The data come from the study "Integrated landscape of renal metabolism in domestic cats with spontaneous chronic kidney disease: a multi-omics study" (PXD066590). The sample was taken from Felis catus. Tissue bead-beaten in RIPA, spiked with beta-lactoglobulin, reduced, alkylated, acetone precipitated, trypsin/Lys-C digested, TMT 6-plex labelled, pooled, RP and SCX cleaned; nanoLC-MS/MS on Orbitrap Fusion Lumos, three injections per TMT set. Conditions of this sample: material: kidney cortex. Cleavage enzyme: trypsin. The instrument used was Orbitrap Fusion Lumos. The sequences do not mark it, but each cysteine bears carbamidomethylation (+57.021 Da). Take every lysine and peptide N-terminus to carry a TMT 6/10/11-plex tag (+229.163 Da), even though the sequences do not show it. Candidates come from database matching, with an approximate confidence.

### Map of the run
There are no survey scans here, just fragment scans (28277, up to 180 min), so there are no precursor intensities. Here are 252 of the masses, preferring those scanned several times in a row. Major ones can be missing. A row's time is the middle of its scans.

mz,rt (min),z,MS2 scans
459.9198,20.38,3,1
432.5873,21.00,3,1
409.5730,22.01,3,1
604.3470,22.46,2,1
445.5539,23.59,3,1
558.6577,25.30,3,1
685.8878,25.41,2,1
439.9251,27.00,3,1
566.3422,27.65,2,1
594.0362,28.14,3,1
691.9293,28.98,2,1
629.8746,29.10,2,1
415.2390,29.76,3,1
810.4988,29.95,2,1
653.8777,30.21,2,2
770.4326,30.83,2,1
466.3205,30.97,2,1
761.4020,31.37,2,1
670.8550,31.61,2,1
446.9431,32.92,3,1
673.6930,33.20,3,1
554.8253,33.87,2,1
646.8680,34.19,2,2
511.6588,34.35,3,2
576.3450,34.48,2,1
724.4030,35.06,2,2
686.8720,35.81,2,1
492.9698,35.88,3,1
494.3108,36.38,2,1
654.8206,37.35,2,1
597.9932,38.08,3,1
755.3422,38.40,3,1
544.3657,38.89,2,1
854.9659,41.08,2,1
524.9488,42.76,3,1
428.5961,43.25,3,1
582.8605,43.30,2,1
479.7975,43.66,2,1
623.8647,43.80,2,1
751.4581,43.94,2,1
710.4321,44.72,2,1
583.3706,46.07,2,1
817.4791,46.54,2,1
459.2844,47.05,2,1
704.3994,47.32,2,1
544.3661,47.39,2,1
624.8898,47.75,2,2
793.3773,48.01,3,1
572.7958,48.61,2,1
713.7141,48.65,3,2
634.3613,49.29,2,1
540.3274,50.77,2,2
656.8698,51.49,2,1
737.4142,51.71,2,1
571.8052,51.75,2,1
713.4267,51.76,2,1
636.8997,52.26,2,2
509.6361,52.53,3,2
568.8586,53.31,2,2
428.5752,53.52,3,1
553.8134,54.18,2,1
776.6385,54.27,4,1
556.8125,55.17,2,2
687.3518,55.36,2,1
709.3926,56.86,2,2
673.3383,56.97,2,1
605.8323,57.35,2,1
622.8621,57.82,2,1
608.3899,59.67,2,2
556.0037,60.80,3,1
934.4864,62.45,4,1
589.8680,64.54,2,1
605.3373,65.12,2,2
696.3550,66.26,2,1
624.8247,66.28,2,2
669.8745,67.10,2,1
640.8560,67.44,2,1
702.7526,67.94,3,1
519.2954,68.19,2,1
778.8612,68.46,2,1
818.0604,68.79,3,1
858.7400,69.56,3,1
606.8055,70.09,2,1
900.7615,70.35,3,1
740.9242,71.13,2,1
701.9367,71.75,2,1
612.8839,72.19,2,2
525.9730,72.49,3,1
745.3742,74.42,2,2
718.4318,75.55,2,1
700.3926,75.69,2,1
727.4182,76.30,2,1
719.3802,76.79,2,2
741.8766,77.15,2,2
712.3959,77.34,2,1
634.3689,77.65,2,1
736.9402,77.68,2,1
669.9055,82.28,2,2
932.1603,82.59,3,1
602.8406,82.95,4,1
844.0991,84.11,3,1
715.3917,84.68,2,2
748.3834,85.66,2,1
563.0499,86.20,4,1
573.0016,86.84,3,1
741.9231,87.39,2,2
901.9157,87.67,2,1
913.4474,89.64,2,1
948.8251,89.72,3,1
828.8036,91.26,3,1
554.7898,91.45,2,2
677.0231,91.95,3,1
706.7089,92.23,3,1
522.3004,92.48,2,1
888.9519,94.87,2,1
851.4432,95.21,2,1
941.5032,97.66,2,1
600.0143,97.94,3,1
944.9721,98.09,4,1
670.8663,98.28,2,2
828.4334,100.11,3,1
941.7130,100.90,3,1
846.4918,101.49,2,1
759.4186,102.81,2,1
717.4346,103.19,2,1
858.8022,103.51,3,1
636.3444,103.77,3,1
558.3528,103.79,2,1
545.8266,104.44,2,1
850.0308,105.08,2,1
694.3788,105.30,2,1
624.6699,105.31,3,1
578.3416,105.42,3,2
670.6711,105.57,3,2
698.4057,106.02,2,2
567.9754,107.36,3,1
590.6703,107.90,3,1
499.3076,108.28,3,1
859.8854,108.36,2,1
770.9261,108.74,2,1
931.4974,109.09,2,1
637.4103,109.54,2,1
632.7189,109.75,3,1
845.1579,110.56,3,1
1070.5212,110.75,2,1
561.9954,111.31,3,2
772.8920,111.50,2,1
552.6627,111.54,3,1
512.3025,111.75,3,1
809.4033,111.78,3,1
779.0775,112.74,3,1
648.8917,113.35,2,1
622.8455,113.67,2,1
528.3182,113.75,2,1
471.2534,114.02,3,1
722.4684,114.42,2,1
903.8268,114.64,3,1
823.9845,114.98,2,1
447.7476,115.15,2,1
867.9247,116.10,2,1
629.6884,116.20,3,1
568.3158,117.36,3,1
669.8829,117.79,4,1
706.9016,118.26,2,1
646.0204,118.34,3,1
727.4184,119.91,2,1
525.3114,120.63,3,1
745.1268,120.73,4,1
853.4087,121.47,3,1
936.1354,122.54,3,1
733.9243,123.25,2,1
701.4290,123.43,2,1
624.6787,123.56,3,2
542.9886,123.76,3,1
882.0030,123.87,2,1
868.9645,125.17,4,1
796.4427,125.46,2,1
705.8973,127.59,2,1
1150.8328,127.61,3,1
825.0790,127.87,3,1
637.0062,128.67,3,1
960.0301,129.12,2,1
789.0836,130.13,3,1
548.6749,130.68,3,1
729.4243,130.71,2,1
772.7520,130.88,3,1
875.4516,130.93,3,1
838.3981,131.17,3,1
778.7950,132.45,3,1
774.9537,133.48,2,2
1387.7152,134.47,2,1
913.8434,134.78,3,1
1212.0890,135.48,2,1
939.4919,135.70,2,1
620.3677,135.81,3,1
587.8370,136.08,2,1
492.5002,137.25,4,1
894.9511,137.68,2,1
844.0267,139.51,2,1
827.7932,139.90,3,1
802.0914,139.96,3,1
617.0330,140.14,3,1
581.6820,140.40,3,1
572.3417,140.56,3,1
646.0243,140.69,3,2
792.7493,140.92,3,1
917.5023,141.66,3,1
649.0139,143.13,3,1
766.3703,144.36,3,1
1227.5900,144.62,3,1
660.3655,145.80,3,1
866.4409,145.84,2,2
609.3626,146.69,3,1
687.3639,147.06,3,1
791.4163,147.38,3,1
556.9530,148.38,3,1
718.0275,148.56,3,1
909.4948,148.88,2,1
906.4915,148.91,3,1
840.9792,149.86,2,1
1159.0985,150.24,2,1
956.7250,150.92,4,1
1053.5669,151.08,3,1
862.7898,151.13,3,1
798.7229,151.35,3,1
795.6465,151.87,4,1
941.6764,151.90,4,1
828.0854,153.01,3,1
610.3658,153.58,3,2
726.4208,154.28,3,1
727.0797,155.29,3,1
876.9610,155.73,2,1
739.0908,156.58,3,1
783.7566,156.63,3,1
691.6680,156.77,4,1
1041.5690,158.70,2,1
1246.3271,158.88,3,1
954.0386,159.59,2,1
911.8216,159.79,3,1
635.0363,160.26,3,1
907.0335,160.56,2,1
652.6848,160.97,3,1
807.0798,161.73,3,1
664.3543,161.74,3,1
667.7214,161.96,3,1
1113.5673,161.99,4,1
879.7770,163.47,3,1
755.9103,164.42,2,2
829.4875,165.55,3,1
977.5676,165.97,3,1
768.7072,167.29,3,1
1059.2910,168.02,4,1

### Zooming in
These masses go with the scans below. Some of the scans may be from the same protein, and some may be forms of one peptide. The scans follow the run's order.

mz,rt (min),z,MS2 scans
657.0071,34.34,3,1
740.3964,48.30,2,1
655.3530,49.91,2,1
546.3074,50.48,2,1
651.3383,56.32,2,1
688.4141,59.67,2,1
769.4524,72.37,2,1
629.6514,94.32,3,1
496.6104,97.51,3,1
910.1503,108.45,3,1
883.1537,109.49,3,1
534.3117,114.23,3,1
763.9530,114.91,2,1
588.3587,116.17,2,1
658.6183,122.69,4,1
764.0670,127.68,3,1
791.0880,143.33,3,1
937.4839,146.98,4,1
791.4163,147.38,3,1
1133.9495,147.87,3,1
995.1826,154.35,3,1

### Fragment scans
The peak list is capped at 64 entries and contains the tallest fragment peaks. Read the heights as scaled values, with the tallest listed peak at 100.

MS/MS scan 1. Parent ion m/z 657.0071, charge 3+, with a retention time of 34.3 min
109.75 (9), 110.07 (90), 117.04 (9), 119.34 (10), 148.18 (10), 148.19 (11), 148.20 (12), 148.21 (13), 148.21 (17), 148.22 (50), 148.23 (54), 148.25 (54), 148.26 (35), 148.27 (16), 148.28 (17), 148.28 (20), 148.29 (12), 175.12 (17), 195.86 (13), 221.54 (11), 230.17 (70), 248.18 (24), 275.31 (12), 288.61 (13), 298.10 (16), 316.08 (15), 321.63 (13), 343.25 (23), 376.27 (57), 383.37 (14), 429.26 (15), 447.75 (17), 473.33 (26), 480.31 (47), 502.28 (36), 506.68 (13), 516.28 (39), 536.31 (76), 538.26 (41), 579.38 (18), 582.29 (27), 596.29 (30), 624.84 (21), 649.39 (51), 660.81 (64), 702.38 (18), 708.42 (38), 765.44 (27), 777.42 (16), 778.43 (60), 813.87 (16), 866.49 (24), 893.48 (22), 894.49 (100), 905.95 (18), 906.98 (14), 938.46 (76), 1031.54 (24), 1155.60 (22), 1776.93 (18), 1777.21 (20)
Sequence: LHVEGEHCELCK (prob. 99%)
Source protein: Laminin subunit beta 1 (LAMB1, A0ABI7X5Y1)
Peaks accounted for:
110.07  immonium H
230.17  cleaved tag
298.10  HC internal
343.25  b1
376.27  y1
447.75  b6++
480.31  b2
516.28  b7++
536.31  y2
538.26  y6++
579.38  b3
596.29  b8++
649.39  y3
660.81  b9++
708.42  b4
765.44  b5
778.43  y4
866.49  a6
894.49  b6
938.46  y5
1031.54  b7

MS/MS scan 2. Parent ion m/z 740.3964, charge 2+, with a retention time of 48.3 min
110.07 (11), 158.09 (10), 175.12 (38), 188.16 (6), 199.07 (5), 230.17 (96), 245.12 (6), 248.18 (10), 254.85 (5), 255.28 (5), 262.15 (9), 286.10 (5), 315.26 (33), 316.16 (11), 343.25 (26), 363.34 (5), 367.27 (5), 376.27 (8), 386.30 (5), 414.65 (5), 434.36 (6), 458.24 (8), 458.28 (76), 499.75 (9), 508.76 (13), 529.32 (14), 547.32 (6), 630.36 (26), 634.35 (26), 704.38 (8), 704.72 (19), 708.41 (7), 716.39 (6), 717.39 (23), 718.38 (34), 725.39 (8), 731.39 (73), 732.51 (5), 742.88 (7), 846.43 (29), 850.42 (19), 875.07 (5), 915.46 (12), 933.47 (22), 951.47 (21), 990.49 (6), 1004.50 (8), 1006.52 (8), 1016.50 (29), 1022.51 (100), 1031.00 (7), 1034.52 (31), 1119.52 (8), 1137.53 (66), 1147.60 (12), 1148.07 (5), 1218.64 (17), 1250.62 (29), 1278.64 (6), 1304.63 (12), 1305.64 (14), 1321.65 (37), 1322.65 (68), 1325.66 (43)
Sequence: IDATSESTLASR (prob. 99%)
Source protein: Protein disulfide-isomerase (PDIA4, A0ABI8A4T8)
Peaks accounted for:
158.09  y1-NH3
175.12  y1
230.17  cleaved tag
245.12  y2-NH3
262.15  y2
315.26  a1
316.16  y3-NH3
343.25  b1
458.28  b2
529.32  b3
547.32  y5
630.36  b4
634.35  y6
717.39  b5
731.39  parent-H2O++
846.43  b6
850.42  y8
915.46  b7-H2O
933.47  b7
951.47  y9
1004.50  y10-H2O
1006.52  a8
1016.50  b8-H2O
1022.51  y10
1034.52  b8
1119.52  y11-H2O
1137.53  y11
1147.60  b9
1218.64  b10

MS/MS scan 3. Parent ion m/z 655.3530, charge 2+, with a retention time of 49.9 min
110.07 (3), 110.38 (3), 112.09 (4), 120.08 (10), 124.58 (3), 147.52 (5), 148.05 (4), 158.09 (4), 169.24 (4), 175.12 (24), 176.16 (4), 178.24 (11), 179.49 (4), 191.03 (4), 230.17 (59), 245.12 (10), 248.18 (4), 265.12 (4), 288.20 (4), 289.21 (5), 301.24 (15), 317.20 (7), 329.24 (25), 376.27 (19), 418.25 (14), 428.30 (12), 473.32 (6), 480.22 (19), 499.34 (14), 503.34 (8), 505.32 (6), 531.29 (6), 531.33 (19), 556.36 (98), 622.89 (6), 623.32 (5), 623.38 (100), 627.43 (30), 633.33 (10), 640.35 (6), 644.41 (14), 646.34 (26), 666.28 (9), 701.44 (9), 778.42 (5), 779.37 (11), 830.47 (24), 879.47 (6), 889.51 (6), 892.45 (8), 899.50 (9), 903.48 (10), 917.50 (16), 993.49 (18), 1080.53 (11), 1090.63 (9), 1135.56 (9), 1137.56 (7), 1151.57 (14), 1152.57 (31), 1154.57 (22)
Sequence: STIIGESMSR (prob. 99%)
Source protein: Arginine--tRNA ligase, cytoplasmic (WWC1, A0ABI7YVE8)
Peaks accounted for:
112.09  immonium R-NH3
158.09  y1-NH3
175.12  y1
230.17  cleaved tag
245.12  y2-NH3
289.21  a1
317.20  b1
418.25  b2
480.22  y4
503.34  a3
531.33  b3
644.41  b4
646.34  parent-H2O++
666.28  y6
701.44  b5
779.37  y7
830.47  b6
889.51  a7
892.45  y8
899.50  b7-H2O
917.50  b7
993.49  y9
1135.56  b9

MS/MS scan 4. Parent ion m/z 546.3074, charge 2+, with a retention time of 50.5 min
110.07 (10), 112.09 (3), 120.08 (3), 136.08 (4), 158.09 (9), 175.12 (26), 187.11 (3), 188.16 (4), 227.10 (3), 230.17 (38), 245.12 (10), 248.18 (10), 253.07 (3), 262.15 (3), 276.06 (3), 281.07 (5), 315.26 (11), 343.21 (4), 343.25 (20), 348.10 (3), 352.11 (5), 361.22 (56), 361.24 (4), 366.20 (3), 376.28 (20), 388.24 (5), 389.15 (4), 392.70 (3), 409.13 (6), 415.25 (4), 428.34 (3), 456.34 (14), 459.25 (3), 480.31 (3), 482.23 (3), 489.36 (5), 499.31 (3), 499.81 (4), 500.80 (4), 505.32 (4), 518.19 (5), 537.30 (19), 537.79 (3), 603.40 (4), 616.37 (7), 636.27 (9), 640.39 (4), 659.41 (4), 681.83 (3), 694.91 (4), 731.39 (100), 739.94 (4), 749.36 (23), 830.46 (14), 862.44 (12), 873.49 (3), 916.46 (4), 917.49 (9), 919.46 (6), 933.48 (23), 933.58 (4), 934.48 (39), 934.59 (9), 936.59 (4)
Sequence: LICDVSR (prob. 99%)
Source protein: Arginine--tRNA ligase, cytoplasmic (WWC1, A0ABI7YVE8)
Peaks accounted for:
112.09  immonium R-NH3
158.09  y1-NH3
175.12  y1
187.11  VS internal
230.17  cleaved tag
245.12  y2-NH3
262.15  y2
276.06  CD internal
315.26  a1
343.21  y3-H2O
343.25  b1
361.22  y3
389.15  ICD internal
428.34  a2
456.34  b2
537.30  parent-H2O++
537.79  parent-NH3++
616.37  b3
636.27  y5
731.39  b4
749.36  y6
830.46  b5
917.49  b6

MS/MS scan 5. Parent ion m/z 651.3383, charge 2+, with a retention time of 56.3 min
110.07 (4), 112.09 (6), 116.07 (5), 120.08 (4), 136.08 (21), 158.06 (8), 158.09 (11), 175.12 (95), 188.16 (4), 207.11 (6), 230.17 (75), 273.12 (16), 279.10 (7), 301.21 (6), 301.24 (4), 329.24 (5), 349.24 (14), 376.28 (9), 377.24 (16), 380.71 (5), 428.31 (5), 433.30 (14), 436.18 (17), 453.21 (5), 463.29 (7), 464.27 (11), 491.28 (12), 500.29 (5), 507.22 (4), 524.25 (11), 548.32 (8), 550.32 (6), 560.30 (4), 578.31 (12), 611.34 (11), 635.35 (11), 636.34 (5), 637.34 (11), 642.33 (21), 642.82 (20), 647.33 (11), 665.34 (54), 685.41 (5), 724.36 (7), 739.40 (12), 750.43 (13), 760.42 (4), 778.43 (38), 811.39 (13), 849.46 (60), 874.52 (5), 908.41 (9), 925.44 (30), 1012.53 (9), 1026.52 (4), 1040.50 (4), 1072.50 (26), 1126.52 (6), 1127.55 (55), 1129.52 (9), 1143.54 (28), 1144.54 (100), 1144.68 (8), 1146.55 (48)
Sequence: FNSSIAYDR (prob. 99%)
Source protein: Argininosuccinate lyase (ASL, A0ABI7XTX6)
Peaks accounted for:
112.09  immonium R-NH3
120.08  immonium F
136.08  immonium Y
158.09  y1-NH3
175.12  y1
230.17  cleaved tag
273.12  y2-NH3
279.10  YD internal
349.24  a1
377.24  b1
436.18  y3-NH3
453.21  y3
463.29  a2
491.28  b2
507.22  y4-NH3
524.25  y4
550.32  a3
560.30  b3-H2O
578.31  b3
637.34  a4
642.33  parent-H2O++
642.82  parent-NH3++
647.33  b4-H2O
665.34  b4
724.36  y6
750.43  a5
760.42  b5-H2O
778.43  b5
811.39  y7
849.46  b6
908.41  y8-NH3
925.44  y8
1012.53  b7
1127.55  b8

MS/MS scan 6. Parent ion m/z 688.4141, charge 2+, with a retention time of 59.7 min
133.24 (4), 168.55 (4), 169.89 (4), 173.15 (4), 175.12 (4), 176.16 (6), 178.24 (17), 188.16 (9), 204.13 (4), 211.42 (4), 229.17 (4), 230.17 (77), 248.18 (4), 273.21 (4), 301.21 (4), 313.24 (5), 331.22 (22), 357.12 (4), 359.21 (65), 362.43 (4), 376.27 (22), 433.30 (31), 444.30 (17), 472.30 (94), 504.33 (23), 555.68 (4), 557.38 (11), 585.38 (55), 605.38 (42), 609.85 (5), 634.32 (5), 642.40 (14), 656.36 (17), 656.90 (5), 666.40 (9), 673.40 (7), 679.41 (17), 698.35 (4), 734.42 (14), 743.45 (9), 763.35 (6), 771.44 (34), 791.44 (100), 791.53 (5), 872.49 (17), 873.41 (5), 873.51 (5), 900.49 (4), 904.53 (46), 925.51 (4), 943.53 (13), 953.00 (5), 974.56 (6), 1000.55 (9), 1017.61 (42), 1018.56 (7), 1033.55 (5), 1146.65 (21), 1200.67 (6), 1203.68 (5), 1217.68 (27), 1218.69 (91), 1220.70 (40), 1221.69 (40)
Sequence: ELIGETAGK (prob. 99%)
Source protein: Argininosuccinate lyase (ASL, A0ABI7XTX6)
Peaks accounted for:
230.17  cleaved tag
331.22  a1
359.21  b1
376.27  y1
433.30  y2
444.30  a2
472.30  b2
504.33  y3
557.38  a3
585.38  b3
605.38  y4
642.40  b4
679.41  parent-H2O++
734.42  y5
743.45  a5
771.44  b5
791.44  y6
872.49  b6
904.53  y7
925.51  b7-H2O
943.53  b7
1000.55  b8
1017.61  y8

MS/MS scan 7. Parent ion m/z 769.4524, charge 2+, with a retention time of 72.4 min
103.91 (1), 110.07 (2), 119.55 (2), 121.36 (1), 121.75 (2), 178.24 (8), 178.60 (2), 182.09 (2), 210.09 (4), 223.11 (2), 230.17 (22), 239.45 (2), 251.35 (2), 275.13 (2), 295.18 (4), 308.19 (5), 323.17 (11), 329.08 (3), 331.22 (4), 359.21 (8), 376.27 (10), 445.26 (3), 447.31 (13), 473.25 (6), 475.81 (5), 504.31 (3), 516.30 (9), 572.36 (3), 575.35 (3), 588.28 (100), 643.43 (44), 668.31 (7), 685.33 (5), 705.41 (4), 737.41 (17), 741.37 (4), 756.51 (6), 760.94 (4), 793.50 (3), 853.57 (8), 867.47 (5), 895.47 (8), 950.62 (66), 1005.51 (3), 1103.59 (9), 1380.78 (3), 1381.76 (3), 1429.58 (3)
Sequence: ENDPPIPVAK (prob. 99%)
Source protein: Protein disulfide-isomerase (PDIA4, A0ABI8A4T8)
Peaks accounted for:
230.17  cleaved tag
308.19  PPI internal
331.22  a1
359.21  b1
376.27  y1
445.26  a2
447.31  y2
473.25  b2
475.81  y7++
504.31  PPIPV internal
575.35  PPIPVA internal
588.28  b3
643.43  y4
668.31  b4-NH3
685.33  b4
756.51  y5
760.94  parent-NH3++
853.57  y6
867.47  a6
895.47  b6
950.62  y7

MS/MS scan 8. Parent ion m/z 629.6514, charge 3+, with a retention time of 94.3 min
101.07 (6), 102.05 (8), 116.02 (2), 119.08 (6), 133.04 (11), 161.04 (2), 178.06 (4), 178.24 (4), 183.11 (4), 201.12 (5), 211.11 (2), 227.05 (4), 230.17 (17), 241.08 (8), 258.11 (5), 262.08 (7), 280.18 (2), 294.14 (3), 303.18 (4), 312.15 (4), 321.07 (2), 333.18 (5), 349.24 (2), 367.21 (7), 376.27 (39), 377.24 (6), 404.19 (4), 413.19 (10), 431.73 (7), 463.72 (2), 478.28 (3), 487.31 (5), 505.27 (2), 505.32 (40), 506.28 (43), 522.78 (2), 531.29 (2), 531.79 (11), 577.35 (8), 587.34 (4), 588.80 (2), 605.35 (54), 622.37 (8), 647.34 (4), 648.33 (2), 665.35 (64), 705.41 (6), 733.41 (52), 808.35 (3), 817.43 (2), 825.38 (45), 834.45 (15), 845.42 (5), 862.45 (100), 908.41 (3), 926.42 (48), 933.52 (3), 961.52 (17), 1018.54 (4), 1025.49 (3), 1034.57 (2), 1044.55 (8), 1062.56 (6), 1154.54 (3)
Sequence: FEVQEVTCCEK (prob. 99%)
Source protein: UPAR/Ly6 domain-containing protein (LOC102899673, A0ABI7VXQ9)
Peaks accounted for:
101.07  immonium Q
102.05  immonium E
133.04  immonium C(cam)
183.11  VT-H2O internal
201.12  VT internal
230.17  cleaved tag
258.11  QE internal
262.08  TC internal
321.07  CC internal
333.18  y3++
349.24  a1
376.27  y1
377.24  b1
404.19  y4-H2O++
413.19  y4++
463.72  y5++
478.28  a2
487.31  y2-H2O
505.32  y2
506.28  b2
577.35  a3
587.34  b3-H2O
605.35  b3
647.34  y3-H2O
665.35  y3
705.41  a4
733.41  b4
808.35  y4-NH3
825.38  y4
834.45  a5
845.42  b5-NH3
862.45  b5
908.41  y5-H2O
926.42  y5
933.52  a6
961.52  b6
1025.49  y6
1034.57  a7
1044.55  b7-H2O
1062.56  b7
1154.54  y7

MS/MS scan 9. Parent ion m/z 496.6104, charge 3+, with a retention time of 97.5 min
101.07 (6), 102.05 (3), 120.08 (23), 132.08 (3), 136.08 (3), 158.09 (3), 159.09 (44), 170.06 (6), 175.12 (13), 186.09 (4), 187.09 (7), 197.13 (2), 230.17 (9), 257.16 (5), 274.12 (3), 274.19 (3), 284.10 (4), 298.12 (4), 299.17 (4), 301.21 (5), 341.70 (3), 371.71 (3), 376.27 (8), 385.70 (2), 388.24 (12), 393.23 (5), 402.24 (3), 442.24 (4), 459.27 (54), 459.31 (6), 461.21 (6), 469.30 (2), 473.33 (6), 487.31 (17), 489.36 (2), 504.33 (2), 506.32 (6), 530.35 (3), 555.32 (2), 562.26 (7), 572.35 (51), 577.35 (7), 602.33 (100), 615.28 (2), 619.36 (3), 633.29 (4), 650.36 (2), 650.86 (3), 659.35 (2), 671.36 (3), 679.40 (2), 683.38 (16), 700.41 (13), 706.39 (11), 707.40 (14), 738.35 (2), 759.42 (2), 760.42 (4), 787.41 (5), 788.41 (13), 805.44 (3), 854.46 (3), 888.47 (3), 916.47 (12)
Sequence: ASVDWQIGQVR (prob. 99%)
Source protein: Argininosuccinate lyase (ASL, A0ABI7XTX6)
Peaks accounted for:
101.07  immonium Q
158.09  y1-NH3
159.09  immonium W
175.12  y1
186.09  GQ internal
230.17  cleaved tag
257.16  y2-NH3
274.19  y2
299.17  QIG internal
301.21  b1
388.24  b2
402.24  y3
442.24  y4-NH3
459.27  y4
459.31  a3
469.30  b3-H2O
487.31  b3
555.32  y5-NH3
572.35  y5
602.33  b4
683.38  y6-NH3
700.41  y6
760.42  a5
788.41  b5
888.47  a6
916.47  b6

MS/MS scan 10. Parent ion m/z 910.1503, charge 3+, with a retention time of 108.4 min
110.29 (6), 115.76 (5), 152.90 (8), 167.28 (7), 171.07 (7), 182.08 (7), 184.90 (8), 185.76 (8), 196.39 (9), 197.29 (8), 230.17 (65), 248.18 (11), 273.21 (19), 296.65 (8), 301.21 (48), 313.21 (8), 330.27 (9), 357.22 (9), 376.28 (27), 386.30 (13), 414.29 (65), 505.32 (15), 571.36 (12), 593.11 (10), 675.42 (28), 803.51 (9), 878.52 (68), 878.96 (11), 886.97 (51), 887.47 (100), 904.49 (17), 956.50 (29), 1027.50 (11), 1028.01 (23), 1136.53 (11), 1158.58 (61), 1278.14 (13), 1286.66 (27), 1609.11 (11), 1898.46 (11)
Sequence: ALPCAVDVRDEQQINN[+0.9840]AVEK (prob. 75%) or ALPCAVDVRDEQQIN[+0.9840]NAVEK (prob. 10%)
The peaks do not settle the modification site.
Source protein: Hydroxysteroid dehydrogenase-like protein 2 (HSDL2, A0ABI7WY11)
Peaks accounted for, taking the likeliest candidate:
230.17  cleaved tag
273.21  a1
301.21  b1
376.28  y1
386.30  a2
414.29  b2
505.32  y2
675.42  y4
886.97  y13++
887.47  y6-NH3
904.49  y6
956.50  b7
1027.50  b16++
1028.01  b16++ iso1

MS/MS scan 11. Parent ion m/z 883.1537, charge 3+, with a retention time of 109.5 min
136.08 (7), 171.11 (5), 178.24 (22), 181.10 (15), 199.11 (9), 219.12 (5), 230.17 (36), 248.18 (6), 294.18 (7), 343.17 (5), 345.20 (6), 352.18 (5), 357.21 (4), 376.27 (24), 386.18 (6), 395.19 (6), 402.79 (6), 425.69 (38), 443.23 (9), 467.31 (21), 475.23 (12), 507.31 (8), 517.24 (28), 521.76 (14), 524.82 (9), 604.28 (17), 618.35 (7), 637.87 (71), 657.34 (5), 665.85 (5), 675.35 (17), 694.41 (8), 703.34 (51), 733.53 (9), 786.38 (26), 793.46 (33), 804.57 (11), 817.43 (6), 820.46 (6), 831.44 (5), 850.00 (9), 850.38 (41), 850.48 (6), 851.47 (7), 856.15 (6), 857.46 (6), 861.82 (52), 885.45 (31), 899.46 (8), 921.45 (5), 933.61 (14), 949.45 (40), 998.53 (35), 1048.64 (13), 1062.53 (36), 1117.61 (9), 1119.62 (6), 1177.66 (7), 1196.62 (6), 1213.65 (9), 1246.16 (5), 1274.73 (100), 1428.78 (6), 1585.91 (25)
Sequence: DGDSVM[+15.9949]VLPTIPEDEAKK (prob. 99%)
Source protein: Peroxiredoxin-6 (PRDX6, A0ABI7WDJ7)
Peaks accounted for:
171.11  PT-CO internal
181.10  PT-H2O internal
199.11  PT internal
230.17  cleaved tag
345.20  b1
376.27  y1
402.79  y3++
467.31  y4++
517.24  b3
524.82  y5++
604.28  b4
637.87  y7++
675.35  a5
694.41  y8++
703.34  b5
733.53  y2
786.38  b6-CH4SO
793.46  y10++
804.57  y3
850.00  y11++
850.38  b6
861.82  parent-CH4SO+++
885.45  b7-CH4SO
899.46  PEDEAK internal
921.45  a7
933.61  y4
949.45  b7
998.53  b8-CH4SO
1048.64  y5
1062.53  b8
1196.62  b10-CH4SO
1274.73  y7
1585.91  y10

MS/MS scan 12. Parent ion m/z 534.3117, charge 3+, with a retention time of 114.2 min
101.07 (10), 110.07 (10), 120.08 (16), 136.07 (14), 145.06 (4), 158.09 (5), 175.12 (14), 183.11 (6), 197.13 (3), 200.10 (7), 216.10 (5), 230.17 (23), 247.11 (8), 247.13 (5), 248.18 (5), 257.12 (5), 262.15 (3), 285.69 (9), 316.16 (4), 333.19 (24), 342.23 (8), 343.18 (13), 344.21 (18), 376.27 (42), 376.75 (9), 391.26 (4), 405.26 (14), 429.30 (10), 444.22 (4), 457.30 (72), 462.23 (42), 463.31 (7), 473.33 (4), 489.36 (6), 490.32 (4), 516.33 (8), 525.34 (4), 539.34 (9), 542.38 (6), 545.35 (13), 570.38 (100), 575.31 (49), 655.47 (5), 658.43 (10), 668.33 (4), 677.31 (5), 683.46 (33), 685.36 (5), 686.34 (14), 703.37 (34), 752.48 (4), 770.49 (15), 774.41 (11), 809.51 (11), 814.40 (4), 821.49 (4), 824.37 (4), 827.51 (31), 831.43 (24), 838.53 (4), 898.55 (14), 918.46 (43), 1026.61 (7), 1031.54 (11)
Sequence: NLLLSGAQLEASR (prob. 99%)
Source protein: Sidoreflexin (SFXN3, A0ABI7WZG2)
Peaks accounted for:
101.07  immonium Q
145.06  SG internal
158.09  y1-NH3
175.12  y1
200.10  AQ internal
216.10  SGA internal
230.17  cleaved tag
257.12  GAQ internal
262.15  y2
316.16  y3-NH3
333.19  y3
343.18  y6-H2O++
344.21  b1
429.30  a2
444.22  y4-H2O
457.30  b2
462.23  y4
542.38  a3
570.38  b3
575.31  y5
655.47  a4
683.46  b4
685.36  y6-H2O
686.34  y6-NH3
703.37  y6
752.48  b5-H2O
770.49  b5
774.41  y7
809.51  b6-H2O
814.40  y8-NH3
827.51  b6
831.43  y8
898.55  b7
918.46  y9
1026.61  b8
1031.54  y10

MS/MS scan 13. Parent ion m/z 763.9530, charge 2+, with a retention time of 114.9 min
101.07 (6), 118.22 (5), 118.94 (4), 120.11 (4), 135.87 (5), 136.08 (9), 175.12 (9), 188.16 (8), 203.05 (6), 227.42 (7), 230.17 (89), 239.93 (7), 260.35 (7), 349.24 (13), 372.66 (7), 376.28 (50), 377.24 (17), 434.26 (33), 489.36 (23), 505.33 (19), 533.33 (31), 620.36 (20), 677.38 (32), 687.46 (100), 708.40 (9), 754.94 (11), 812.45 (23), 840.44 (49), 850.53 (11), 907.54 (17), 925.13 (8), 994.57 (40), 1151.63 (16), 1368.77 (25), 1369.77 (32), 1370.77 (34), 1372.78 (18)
Sequence: FGVSGYPTIK (prob. 99%)
Source protein: Protein disulfide-isomerase (PDIA4, A0ABI8A4T8)
Peaks accounted for:
136.08  immonium Y
230.17  cleaved tag
349.24  a1
376.28  y1
377.24  b1
434.26  b2
489.36  y2
505.33  a3
533.33  b3
620.36  b4
677.38  b5
687.46  y4
754.94  parent-H2O++
812.45  a6
840.44  b6
850.53  y5
907.54  y6
994.57  y7
1151.63  b9

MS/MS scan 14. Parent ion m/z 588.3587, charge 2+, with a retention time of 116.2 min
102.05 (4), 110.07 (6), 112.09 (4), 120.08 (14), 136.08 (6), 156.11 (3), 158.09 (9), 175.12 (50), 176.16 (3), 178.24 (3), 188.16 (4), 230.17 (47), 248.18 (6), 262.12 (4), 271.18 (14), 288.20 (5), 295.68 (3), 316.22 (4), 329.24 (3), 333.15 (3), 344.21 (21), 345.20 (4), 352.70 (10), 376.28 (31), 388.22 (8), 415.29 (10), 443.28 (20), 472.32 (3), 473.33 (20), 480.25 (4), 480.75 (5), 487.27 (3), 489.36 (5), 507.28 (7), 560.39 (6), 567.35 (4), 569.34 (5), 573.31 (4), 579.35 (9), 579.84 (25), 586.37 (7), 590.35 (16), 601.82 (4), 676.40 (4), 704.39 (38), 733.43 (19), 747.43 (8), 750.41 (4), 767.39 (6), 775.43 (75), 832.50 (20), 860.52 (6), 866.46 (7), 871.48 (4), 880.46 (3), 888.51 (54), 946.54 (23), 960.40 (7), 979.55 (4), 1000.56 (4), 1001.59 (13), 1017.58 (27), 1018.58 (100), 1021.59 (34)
Sequence: NVFNALIR (prob. 99%)
Source protein: Solute carrier family 25 member 11 (SLC25A11, A0ABI7ZTA8)
Peaks accounted for:
112.09  immonium R-NH3
120.08  immonium F
158.09  y1-NH3
175.12  y1
230.17  cleaved tag
262.12  FN internal
271.18  y2-NH3
288.20  y2
316.22  a1
333.15  FNA internal
344.21  b1
415.29  a2
443.28  b2
472.32  y4
569.34  y5-NH3
579.35  parent-H2O++
579.84  parent-NH3++
586.37  y5
590.35  b3
676.40  a4
704.39  b4
733.43  y6
747.43  a5
775.43  b5
832.50  y7
860.52  a6
871.48  b6-NH3
888.51  b6
1001.59  b7

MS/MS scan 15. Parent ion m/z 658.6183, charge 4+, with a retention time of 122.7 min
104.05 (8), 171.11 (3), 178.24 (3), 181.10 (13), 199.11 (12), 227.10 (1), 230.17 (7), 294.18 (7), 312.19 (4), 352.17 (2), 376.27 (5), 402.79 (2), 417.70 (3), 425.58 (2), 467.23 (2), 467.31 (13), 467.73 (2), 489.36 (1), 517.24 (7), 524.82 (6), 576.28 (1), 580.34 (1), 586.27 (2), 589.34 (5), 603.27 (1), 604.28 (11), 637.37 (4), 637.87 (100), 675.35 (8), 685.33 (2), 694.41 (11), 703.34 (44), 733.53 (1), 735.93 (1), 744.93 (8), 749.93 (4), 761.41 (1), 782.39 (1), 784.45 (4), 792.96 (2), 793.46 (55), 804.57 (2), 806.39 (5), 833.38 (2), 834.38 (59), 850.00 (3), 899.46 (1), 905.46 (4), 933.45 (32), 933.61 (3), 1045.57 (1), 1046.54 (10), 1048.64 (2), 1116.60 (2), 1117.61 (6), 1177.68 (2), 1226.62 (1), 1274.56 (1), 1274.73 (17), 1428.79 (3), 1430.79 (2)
Relative to scan 11, this peptide measures about 16.00 Da lighter. Recurring here: that scan's y4++, y5, y5++, y7, y7++, y8++, y10++ and y11++. Moved by the same mass: scan 11's b6 to 834.38, b7 to 933.45, b8 to 1046.54.
Sequence: DGDSVMVLPTIPEDEAKK (prob. 99%)
Source protein: Peroxiredoxin-6 (PRDX6, A0ABI7WDJ7)
Peaks accounted for:
104.05  immonium M
171.11  PT-CO internal
181.10  PT-H2O internal
199.11  PT internal
227.10  PE internal
230.17  cleaved tag
294.18  LPT-H2O internal
312.19  LPT internal
376.27  y1
402.79  y3++
425.58  y7+++
467.31  y4++
517.24  b3
524.82  y5++
576.28  a4
580.34  y6-H2O++
586.27  b4-H2O
589.34  y6++
604.28  b4
637.87  y7++
675.35  a5
685.33  b5-H2O
694.41  y8++
703.34  b5
733.53  y2
735.93  y9-H2O++
744.93  y9++
784.45  y10-H2O++
793.46  y10++
804.57  y3
806.39  a6
834.38  b6
850.00  y11++
905.46  a7
933.45  b7
933.61  y4
1046.54  b8
1048.64  y5
1177.68  y6
1226.62  b10-H2O
1274.73  y7

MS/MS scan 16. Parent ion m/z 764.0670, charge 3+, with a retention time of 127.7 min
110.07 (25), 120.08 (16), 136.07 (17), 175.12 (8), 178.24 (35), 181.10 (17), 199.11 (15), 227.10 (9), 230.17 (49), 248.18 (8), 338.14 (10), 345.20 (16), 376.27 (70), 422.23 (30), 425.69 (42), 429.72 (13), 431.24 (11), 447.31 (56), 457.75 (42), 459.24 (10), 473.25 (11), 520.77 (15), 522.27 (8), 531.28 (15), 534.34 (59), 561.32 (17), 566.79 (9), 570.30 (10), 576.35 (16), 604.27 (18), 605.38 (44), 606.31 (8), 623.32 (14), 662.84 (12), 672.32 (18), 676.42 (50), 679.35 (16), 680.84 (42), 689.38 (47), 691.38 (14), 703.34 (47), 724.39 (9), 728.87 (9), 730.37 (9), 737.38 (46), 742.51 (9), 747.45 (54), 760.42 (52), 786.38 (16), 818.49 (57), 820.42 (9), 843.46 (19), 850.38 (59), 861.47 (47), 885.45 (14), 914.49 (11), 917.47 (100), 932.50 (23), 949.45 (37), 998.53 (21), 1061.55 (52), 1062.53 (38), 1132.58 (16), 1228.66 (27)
Against scan 11, this peptide measures about 357.26 Da lighter. The peaks in common include that scan's b1, b4, b5, b6, b7, b8 and y1. Moved by the same mass, divided by the ion's charge: that scan's y3 to 447.31 (y2 here), y4 to 576.35 (y3 here), y5 to 691.38 (y4 here), y7 to 917.47 (y6 here), y7++ to 459.24 (y6++ here).
Sequence: DGDSVM[+15.9949]VLPTIPEDEAK (prob. 99%)
Source protein: Peroxiredoxin-6 (PRDX6, A0ABI7WDJ7)
Peaks accounted for:
230.17  cleaved tag
345.20  b1
376.27  y1
447.31  y2
459.24  y6++
576.35  y3
604.27  b4
691.38  y4
703.34  b5
786.38  b6-CH4SO
820.42  y5
850.38  b6
885.45  b7-CH4SO
917.47  y6
949.45  b7
998.53  b8-CH4SO
1062.53  b8
1228.66  y9

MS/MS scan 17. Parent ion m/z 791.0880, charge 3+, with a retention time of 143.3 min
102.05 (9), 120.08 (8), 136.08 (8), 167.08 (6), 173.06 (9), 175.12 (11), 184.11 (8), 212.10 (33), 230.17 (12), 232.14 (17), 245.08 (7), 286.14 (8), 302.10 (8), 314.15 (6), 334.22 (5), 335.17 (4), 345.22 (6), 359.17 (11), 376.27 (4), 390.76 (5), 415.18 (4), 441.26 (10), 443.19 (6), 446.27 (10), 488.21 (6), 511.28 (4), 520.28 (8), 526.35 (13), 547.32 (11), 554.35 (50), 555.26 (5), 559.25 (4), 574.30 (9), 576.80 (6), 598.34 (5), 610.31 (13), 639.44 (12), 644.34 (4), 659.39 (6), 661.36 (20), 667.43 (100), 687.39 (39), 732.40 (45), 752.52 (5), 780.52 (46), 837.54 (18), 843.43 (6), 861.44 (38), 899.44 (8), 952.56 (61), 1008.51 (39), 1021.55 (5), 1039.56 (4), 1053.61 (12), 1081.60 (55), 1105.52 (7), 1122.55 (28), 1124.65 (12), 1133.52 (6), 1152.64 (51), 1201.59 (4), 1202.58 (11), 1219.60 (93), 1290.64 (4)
Sequence: PGGLLLGDEAPNFEANTTIGR (prob. 99%)
Source protein: Peroxiredoxin-6 (PRDX6, A0ABI7WDJ7)
Peaks accounted for:
102.05  immonium E
120.08  immonium F
173.06  GD internal
175.12  y1
184.11  PN-CO internal
212.10  PN internal
230.17  cleaved tag
232.14  y2
245.08  DE internal
286.14  LGD internal
302.10  GDE internal
345.22  y3
359.17  PNF internal
415.18  LGDE internal
441.26  b3
446.27  y4
488.21  PNFE internal
526.35  a4
547.32  y5
554.35  b4
559.25  PNFEA internal
610.31  y11++
639.44  a5
644.34  y6-NH3
661.36  y6
667.43  b5
732.40  y7
752.52  a6
780.52  b6
837.54  b7
843.43  y8-H2O
861.44  y8
952.56  b8
1008.51  y9
1053.61  a9
1081.60  b9
1105.52  y10-NH3
1122.55  y10
1124.65  a10
1152.64  b10
1201.59  y11-H2O
1202.58  y11-NH3
1219.60  y11
1290.64  y12

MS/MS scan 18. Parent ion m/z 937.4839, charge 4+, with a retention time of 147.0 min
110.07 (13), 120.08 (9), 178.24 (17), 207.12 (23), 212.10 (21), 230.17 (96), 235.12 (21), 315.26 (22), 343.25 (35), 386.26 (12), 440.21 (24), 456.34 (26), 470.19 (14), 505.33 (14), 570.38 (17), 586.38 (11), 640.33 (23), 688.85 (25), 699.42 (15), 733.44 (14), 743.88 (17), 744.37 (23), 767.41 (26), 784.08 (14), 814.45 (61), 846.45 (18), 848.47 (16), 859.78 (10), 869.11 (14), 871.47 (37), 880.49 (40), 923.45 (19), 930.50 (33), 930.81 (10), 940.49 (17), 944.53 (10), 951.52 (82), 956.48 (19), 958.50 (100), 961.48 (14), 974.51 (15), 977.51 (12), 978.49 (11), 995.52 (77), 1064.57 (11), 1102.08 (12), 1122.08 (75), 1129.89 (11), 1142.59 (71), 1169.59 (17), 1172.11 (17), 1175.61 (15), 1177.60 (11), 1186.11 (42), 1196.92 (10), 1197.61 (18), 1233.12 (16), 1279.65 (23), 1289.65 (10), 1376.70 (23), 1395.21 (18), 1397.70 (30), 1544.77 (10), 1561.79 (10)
Sequence: ILNEDGSPNLDFKPEDQPHFDIKDEF (prob. 99%)
Source protein: Cytochrome b5 heme-binding domain-containing protein (NENF, A0ABI7W6X1)
Peaks accounted for:
110.07  immonium H
120.08  immonium F
207.12  PH-CO internal
212.10  PN internal
230.17  cleaved tag
235.12  PH internal
315.26  a1
343.25  b1
440.21  PNLD internal
456.34  b2
470.19  PEDQ internal
505.33  FK internal
570.38  b3
586.38  DIK internal
640.33  y8++
688.85  y9++
699.42  b4
733.44  LDFK internal
743.88  y10-H2O++
744.37  y10-NH3++
767.41  y4
784.08  y15+++
814.45  b5
869.11  b19+++
871.47  b6
880.49  y5
923.45  y13++
940.49  b7-H2O
944.53  PNLDFK internal
951.52  b13++
956.48  b21+++
958.50  b7
977.51  y6-H2O
978.49  y21+++
995.52  y6
1064.57  b15++
1102.08  y14++
1122.08  b16++
1142.59  y7
1169.59  b9
1175.61  y15++
1177.60  b17-NH3++
1186.11  b17++
1233.12  y16++
1279.65  y8
1376.70  y9
1395.21  y19++
1397.70  b11
1544.77  b12

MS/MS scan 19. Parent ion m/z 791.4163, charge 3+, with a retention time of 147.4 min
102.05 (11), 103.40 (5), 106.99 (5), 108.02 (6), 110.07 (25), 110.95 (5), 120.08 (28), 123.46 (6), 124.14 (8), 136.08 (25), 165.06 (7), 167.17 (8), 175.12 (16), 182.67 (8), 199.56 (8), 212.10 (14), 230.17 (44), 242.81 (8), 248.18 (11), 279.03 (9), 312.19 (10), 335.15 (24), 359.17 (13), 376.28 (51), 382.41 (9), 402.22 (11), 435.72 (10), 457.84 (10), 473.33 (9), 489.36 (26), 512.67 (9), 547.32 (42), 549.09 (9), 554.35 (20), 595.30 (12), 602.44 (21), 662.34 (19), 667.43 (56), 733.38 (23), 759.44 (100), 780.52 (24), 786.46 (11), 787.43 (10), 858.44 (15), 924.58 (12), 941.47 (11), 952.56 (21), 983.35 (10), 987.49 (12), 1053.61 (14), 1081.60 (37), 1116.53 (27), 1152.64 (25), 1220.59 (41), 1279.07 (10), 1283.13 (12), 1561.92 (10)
Compared with scan 17, the neutral mass is about 0.98 Da heavier. Shared peaks include scan 17's b4, b5, b6, b8, b9, b10, y1 and y5. Shifted by that mass: scan 17's y6 to 662.34, y7 to 733.38, y11 to 1220.59.
Sequence: PGGLLLGDEAPNFEAN[+0.9840]TTIGR (prob. 99%)
Source protein: Peroxiredoxin-6 (PRDX6, A0ABI7WDJ7)
Peaks accounted for:
102.05  immonium E
120.08  immonium F
175.12  y1
230.17  cleaved tag
359.17  PNF internal
547.32  y5
554.35  b4
662.34  y6
667.43  b5
733.38  y7
780.52  b6
952.56  b8
1053.61  a9
1081.60  b9
1152.64  b10
1220.59  y11

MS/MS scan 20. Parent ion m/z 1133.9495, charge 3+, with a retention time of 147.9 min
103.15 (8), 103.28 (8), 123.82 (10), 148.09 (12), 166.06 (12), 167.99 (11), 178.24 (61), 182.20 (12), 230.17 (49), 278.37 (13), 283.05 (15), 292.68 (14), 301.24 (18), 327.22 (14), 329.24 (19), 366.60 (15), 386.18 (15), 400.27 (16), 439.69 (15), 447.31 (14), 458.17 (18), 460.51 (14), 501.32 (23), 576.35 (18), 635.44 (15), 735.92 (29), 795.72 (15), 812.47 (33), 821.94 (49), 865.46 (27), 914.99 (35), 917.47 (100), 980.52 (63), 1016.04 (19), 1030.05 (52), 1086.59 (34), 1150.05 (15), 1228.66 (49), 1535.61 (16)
Relative to scan 16, the neutral mass is about 1109.65 Da heavier. Shared peaks include scan 16's y2, y3, y6 and y9.
Sequence: VATPVDWKDGDSVMVLPTIPEDEAK (prob. 99%)
Source protein: Peroxiredoxin-6 (PRDX6, A0ABI7WDJ7)
Peaks accounted for:
230.17  cleaved tag
301.24  a1
329.24  b1
400.27  b2
447.31  y2
501.32  b3
576.35  y3
735.92  b9++
812.47  b6
821.94  b11++
865.46  b12++
914.99  b13++
917.47  y6
980.52  b14++
1030.05  b15++
1086.59  b16++
1228.66  y9

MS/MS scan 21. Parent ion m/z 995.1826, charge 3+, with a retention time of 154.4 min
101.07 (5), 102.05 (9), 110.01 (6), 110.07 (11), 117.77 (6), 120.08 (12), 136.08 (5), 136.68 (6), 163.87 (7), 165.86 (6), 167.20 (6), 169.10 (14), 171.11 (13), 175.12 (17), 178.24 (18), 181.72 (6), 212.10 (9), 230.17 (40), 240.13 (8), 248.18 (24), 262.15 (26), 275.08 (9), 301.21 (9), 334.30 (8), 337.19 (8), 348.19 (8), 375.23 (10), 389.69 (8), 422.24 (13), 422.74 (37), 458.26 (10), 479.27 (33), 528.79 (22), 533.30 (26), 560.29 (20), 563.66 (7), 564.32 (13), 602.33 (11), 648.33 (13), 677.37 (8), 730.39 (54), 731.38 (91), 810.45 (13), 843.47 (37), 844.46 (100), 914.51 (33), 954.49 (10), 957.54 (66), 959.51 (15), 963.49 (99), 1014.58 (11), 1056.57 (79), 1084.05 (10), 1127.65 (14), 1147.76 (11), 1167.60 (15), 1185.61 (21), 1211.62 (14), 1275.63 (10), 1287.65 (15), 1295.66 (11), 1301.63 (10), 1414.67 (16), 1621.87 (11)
Sequence: EATAEILVAVEDVNDEPPTLDSASLR (prob. 98%)
Source protein: Cadherin domain-containing protein (CDHR2, A0ABI7ZII5)
Peaks accounted for:
102.05  immonium E
171.11  VA internal
175.12  y1
230.17  cleaved tag
375.23  y3
422.74  y8-H2O++
528.79  y10++
533.30  y5
602.33  b4
648.33  y6
731.38  b5
844.46  b6
957.54  b7
959.51  y9
1056.57  y10
1127.65  b9
1167.60  y11-H2O
1185.61  y11
1414.67  y13

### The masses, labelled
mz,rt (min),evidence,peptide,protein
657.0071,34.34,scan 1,LHVEGEHCELCK,LAMB1
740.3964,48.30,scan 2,IDATSESTLASR,PDIA4
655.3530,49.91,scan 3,STIIGESMSR,WWC1
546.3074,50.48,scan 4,LICDVSR,WWC1
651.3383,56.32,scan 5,FNSSIAYDR,ASL
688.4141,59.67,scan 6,ELIGETAGK,ASL
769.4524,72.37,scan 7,ENDPPIPVAK,PDIA4
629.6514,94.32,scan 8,FEVQEVTCCEK,UPAR/Ly6 domain-containing protein (A0ABI7VXQ9)
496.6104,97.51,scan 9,ASVDWQIGQVR,ASL
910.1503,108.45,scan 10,ALPCAVDVRDEQQINN[+0.9840]AVEK (site uncertain),HSDL2
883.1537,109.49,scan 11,DGDSVM[+15.9949]VLPTIPEDEAKK,PRDX6
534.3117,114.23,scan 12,NLLLSGAQLEASR,SFXN3
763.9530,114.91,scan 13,FGVSGYPTIK,PDIA4
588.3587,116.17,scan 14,NVFNALIR,SLC25A11
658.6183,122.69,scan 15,DGDSVMVLPTIPEDEAKK,PRDX6
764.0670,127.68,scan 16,DGDSVM[+15.9949]VLPTIPEDEAK,PRDX6
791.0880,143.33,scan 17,PGGLLLGDEAPNFEANTTIGR,PRDX6
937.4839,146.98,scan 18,ILNEDGSPNLDFKPEDQPHFDIKDEF,NENF
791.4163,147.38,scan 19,PGGLLLGDEAPNFEAN[+0.9840]TTIGR,PRDX6
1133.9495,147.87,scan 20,VATPVDWKDGDSVMVLPTIPEDEAK,PRDX6
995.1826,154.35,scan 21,EATAEILVAVEDVNDEPPTLDSASLR,CDHR2

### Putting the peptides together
- Scans 2, 7 and 13: 3 peptides of Protein disulfide-isomerase (PDIA4, A0ABI8A4T8). These scans cover residues 260-291 of its 795 residues.
- Scans 3 and 4: 2 peptides of Arginine--tRNA ligase, cytoplasmic (WWC1, A0ABI7YVE8). These scans cover residues 1363-1372 and 1459-1465 of its 1809 residues.
- Scans 5, 6 and 9: 3 peptides of Argininosuccinate lyase (ASL, A0ABI7XTX6). These scans cover residues 24-32, 98-106 and 446-456 of its 464 residues.
- Scans 11, 15, 16, 17, 19 and 20: 4 peptides of Peroxiredoxin-6 (PRDX6, A0ABI7WDJ7). These scans cover residues 2-22 and 175-200 of its 224 residues.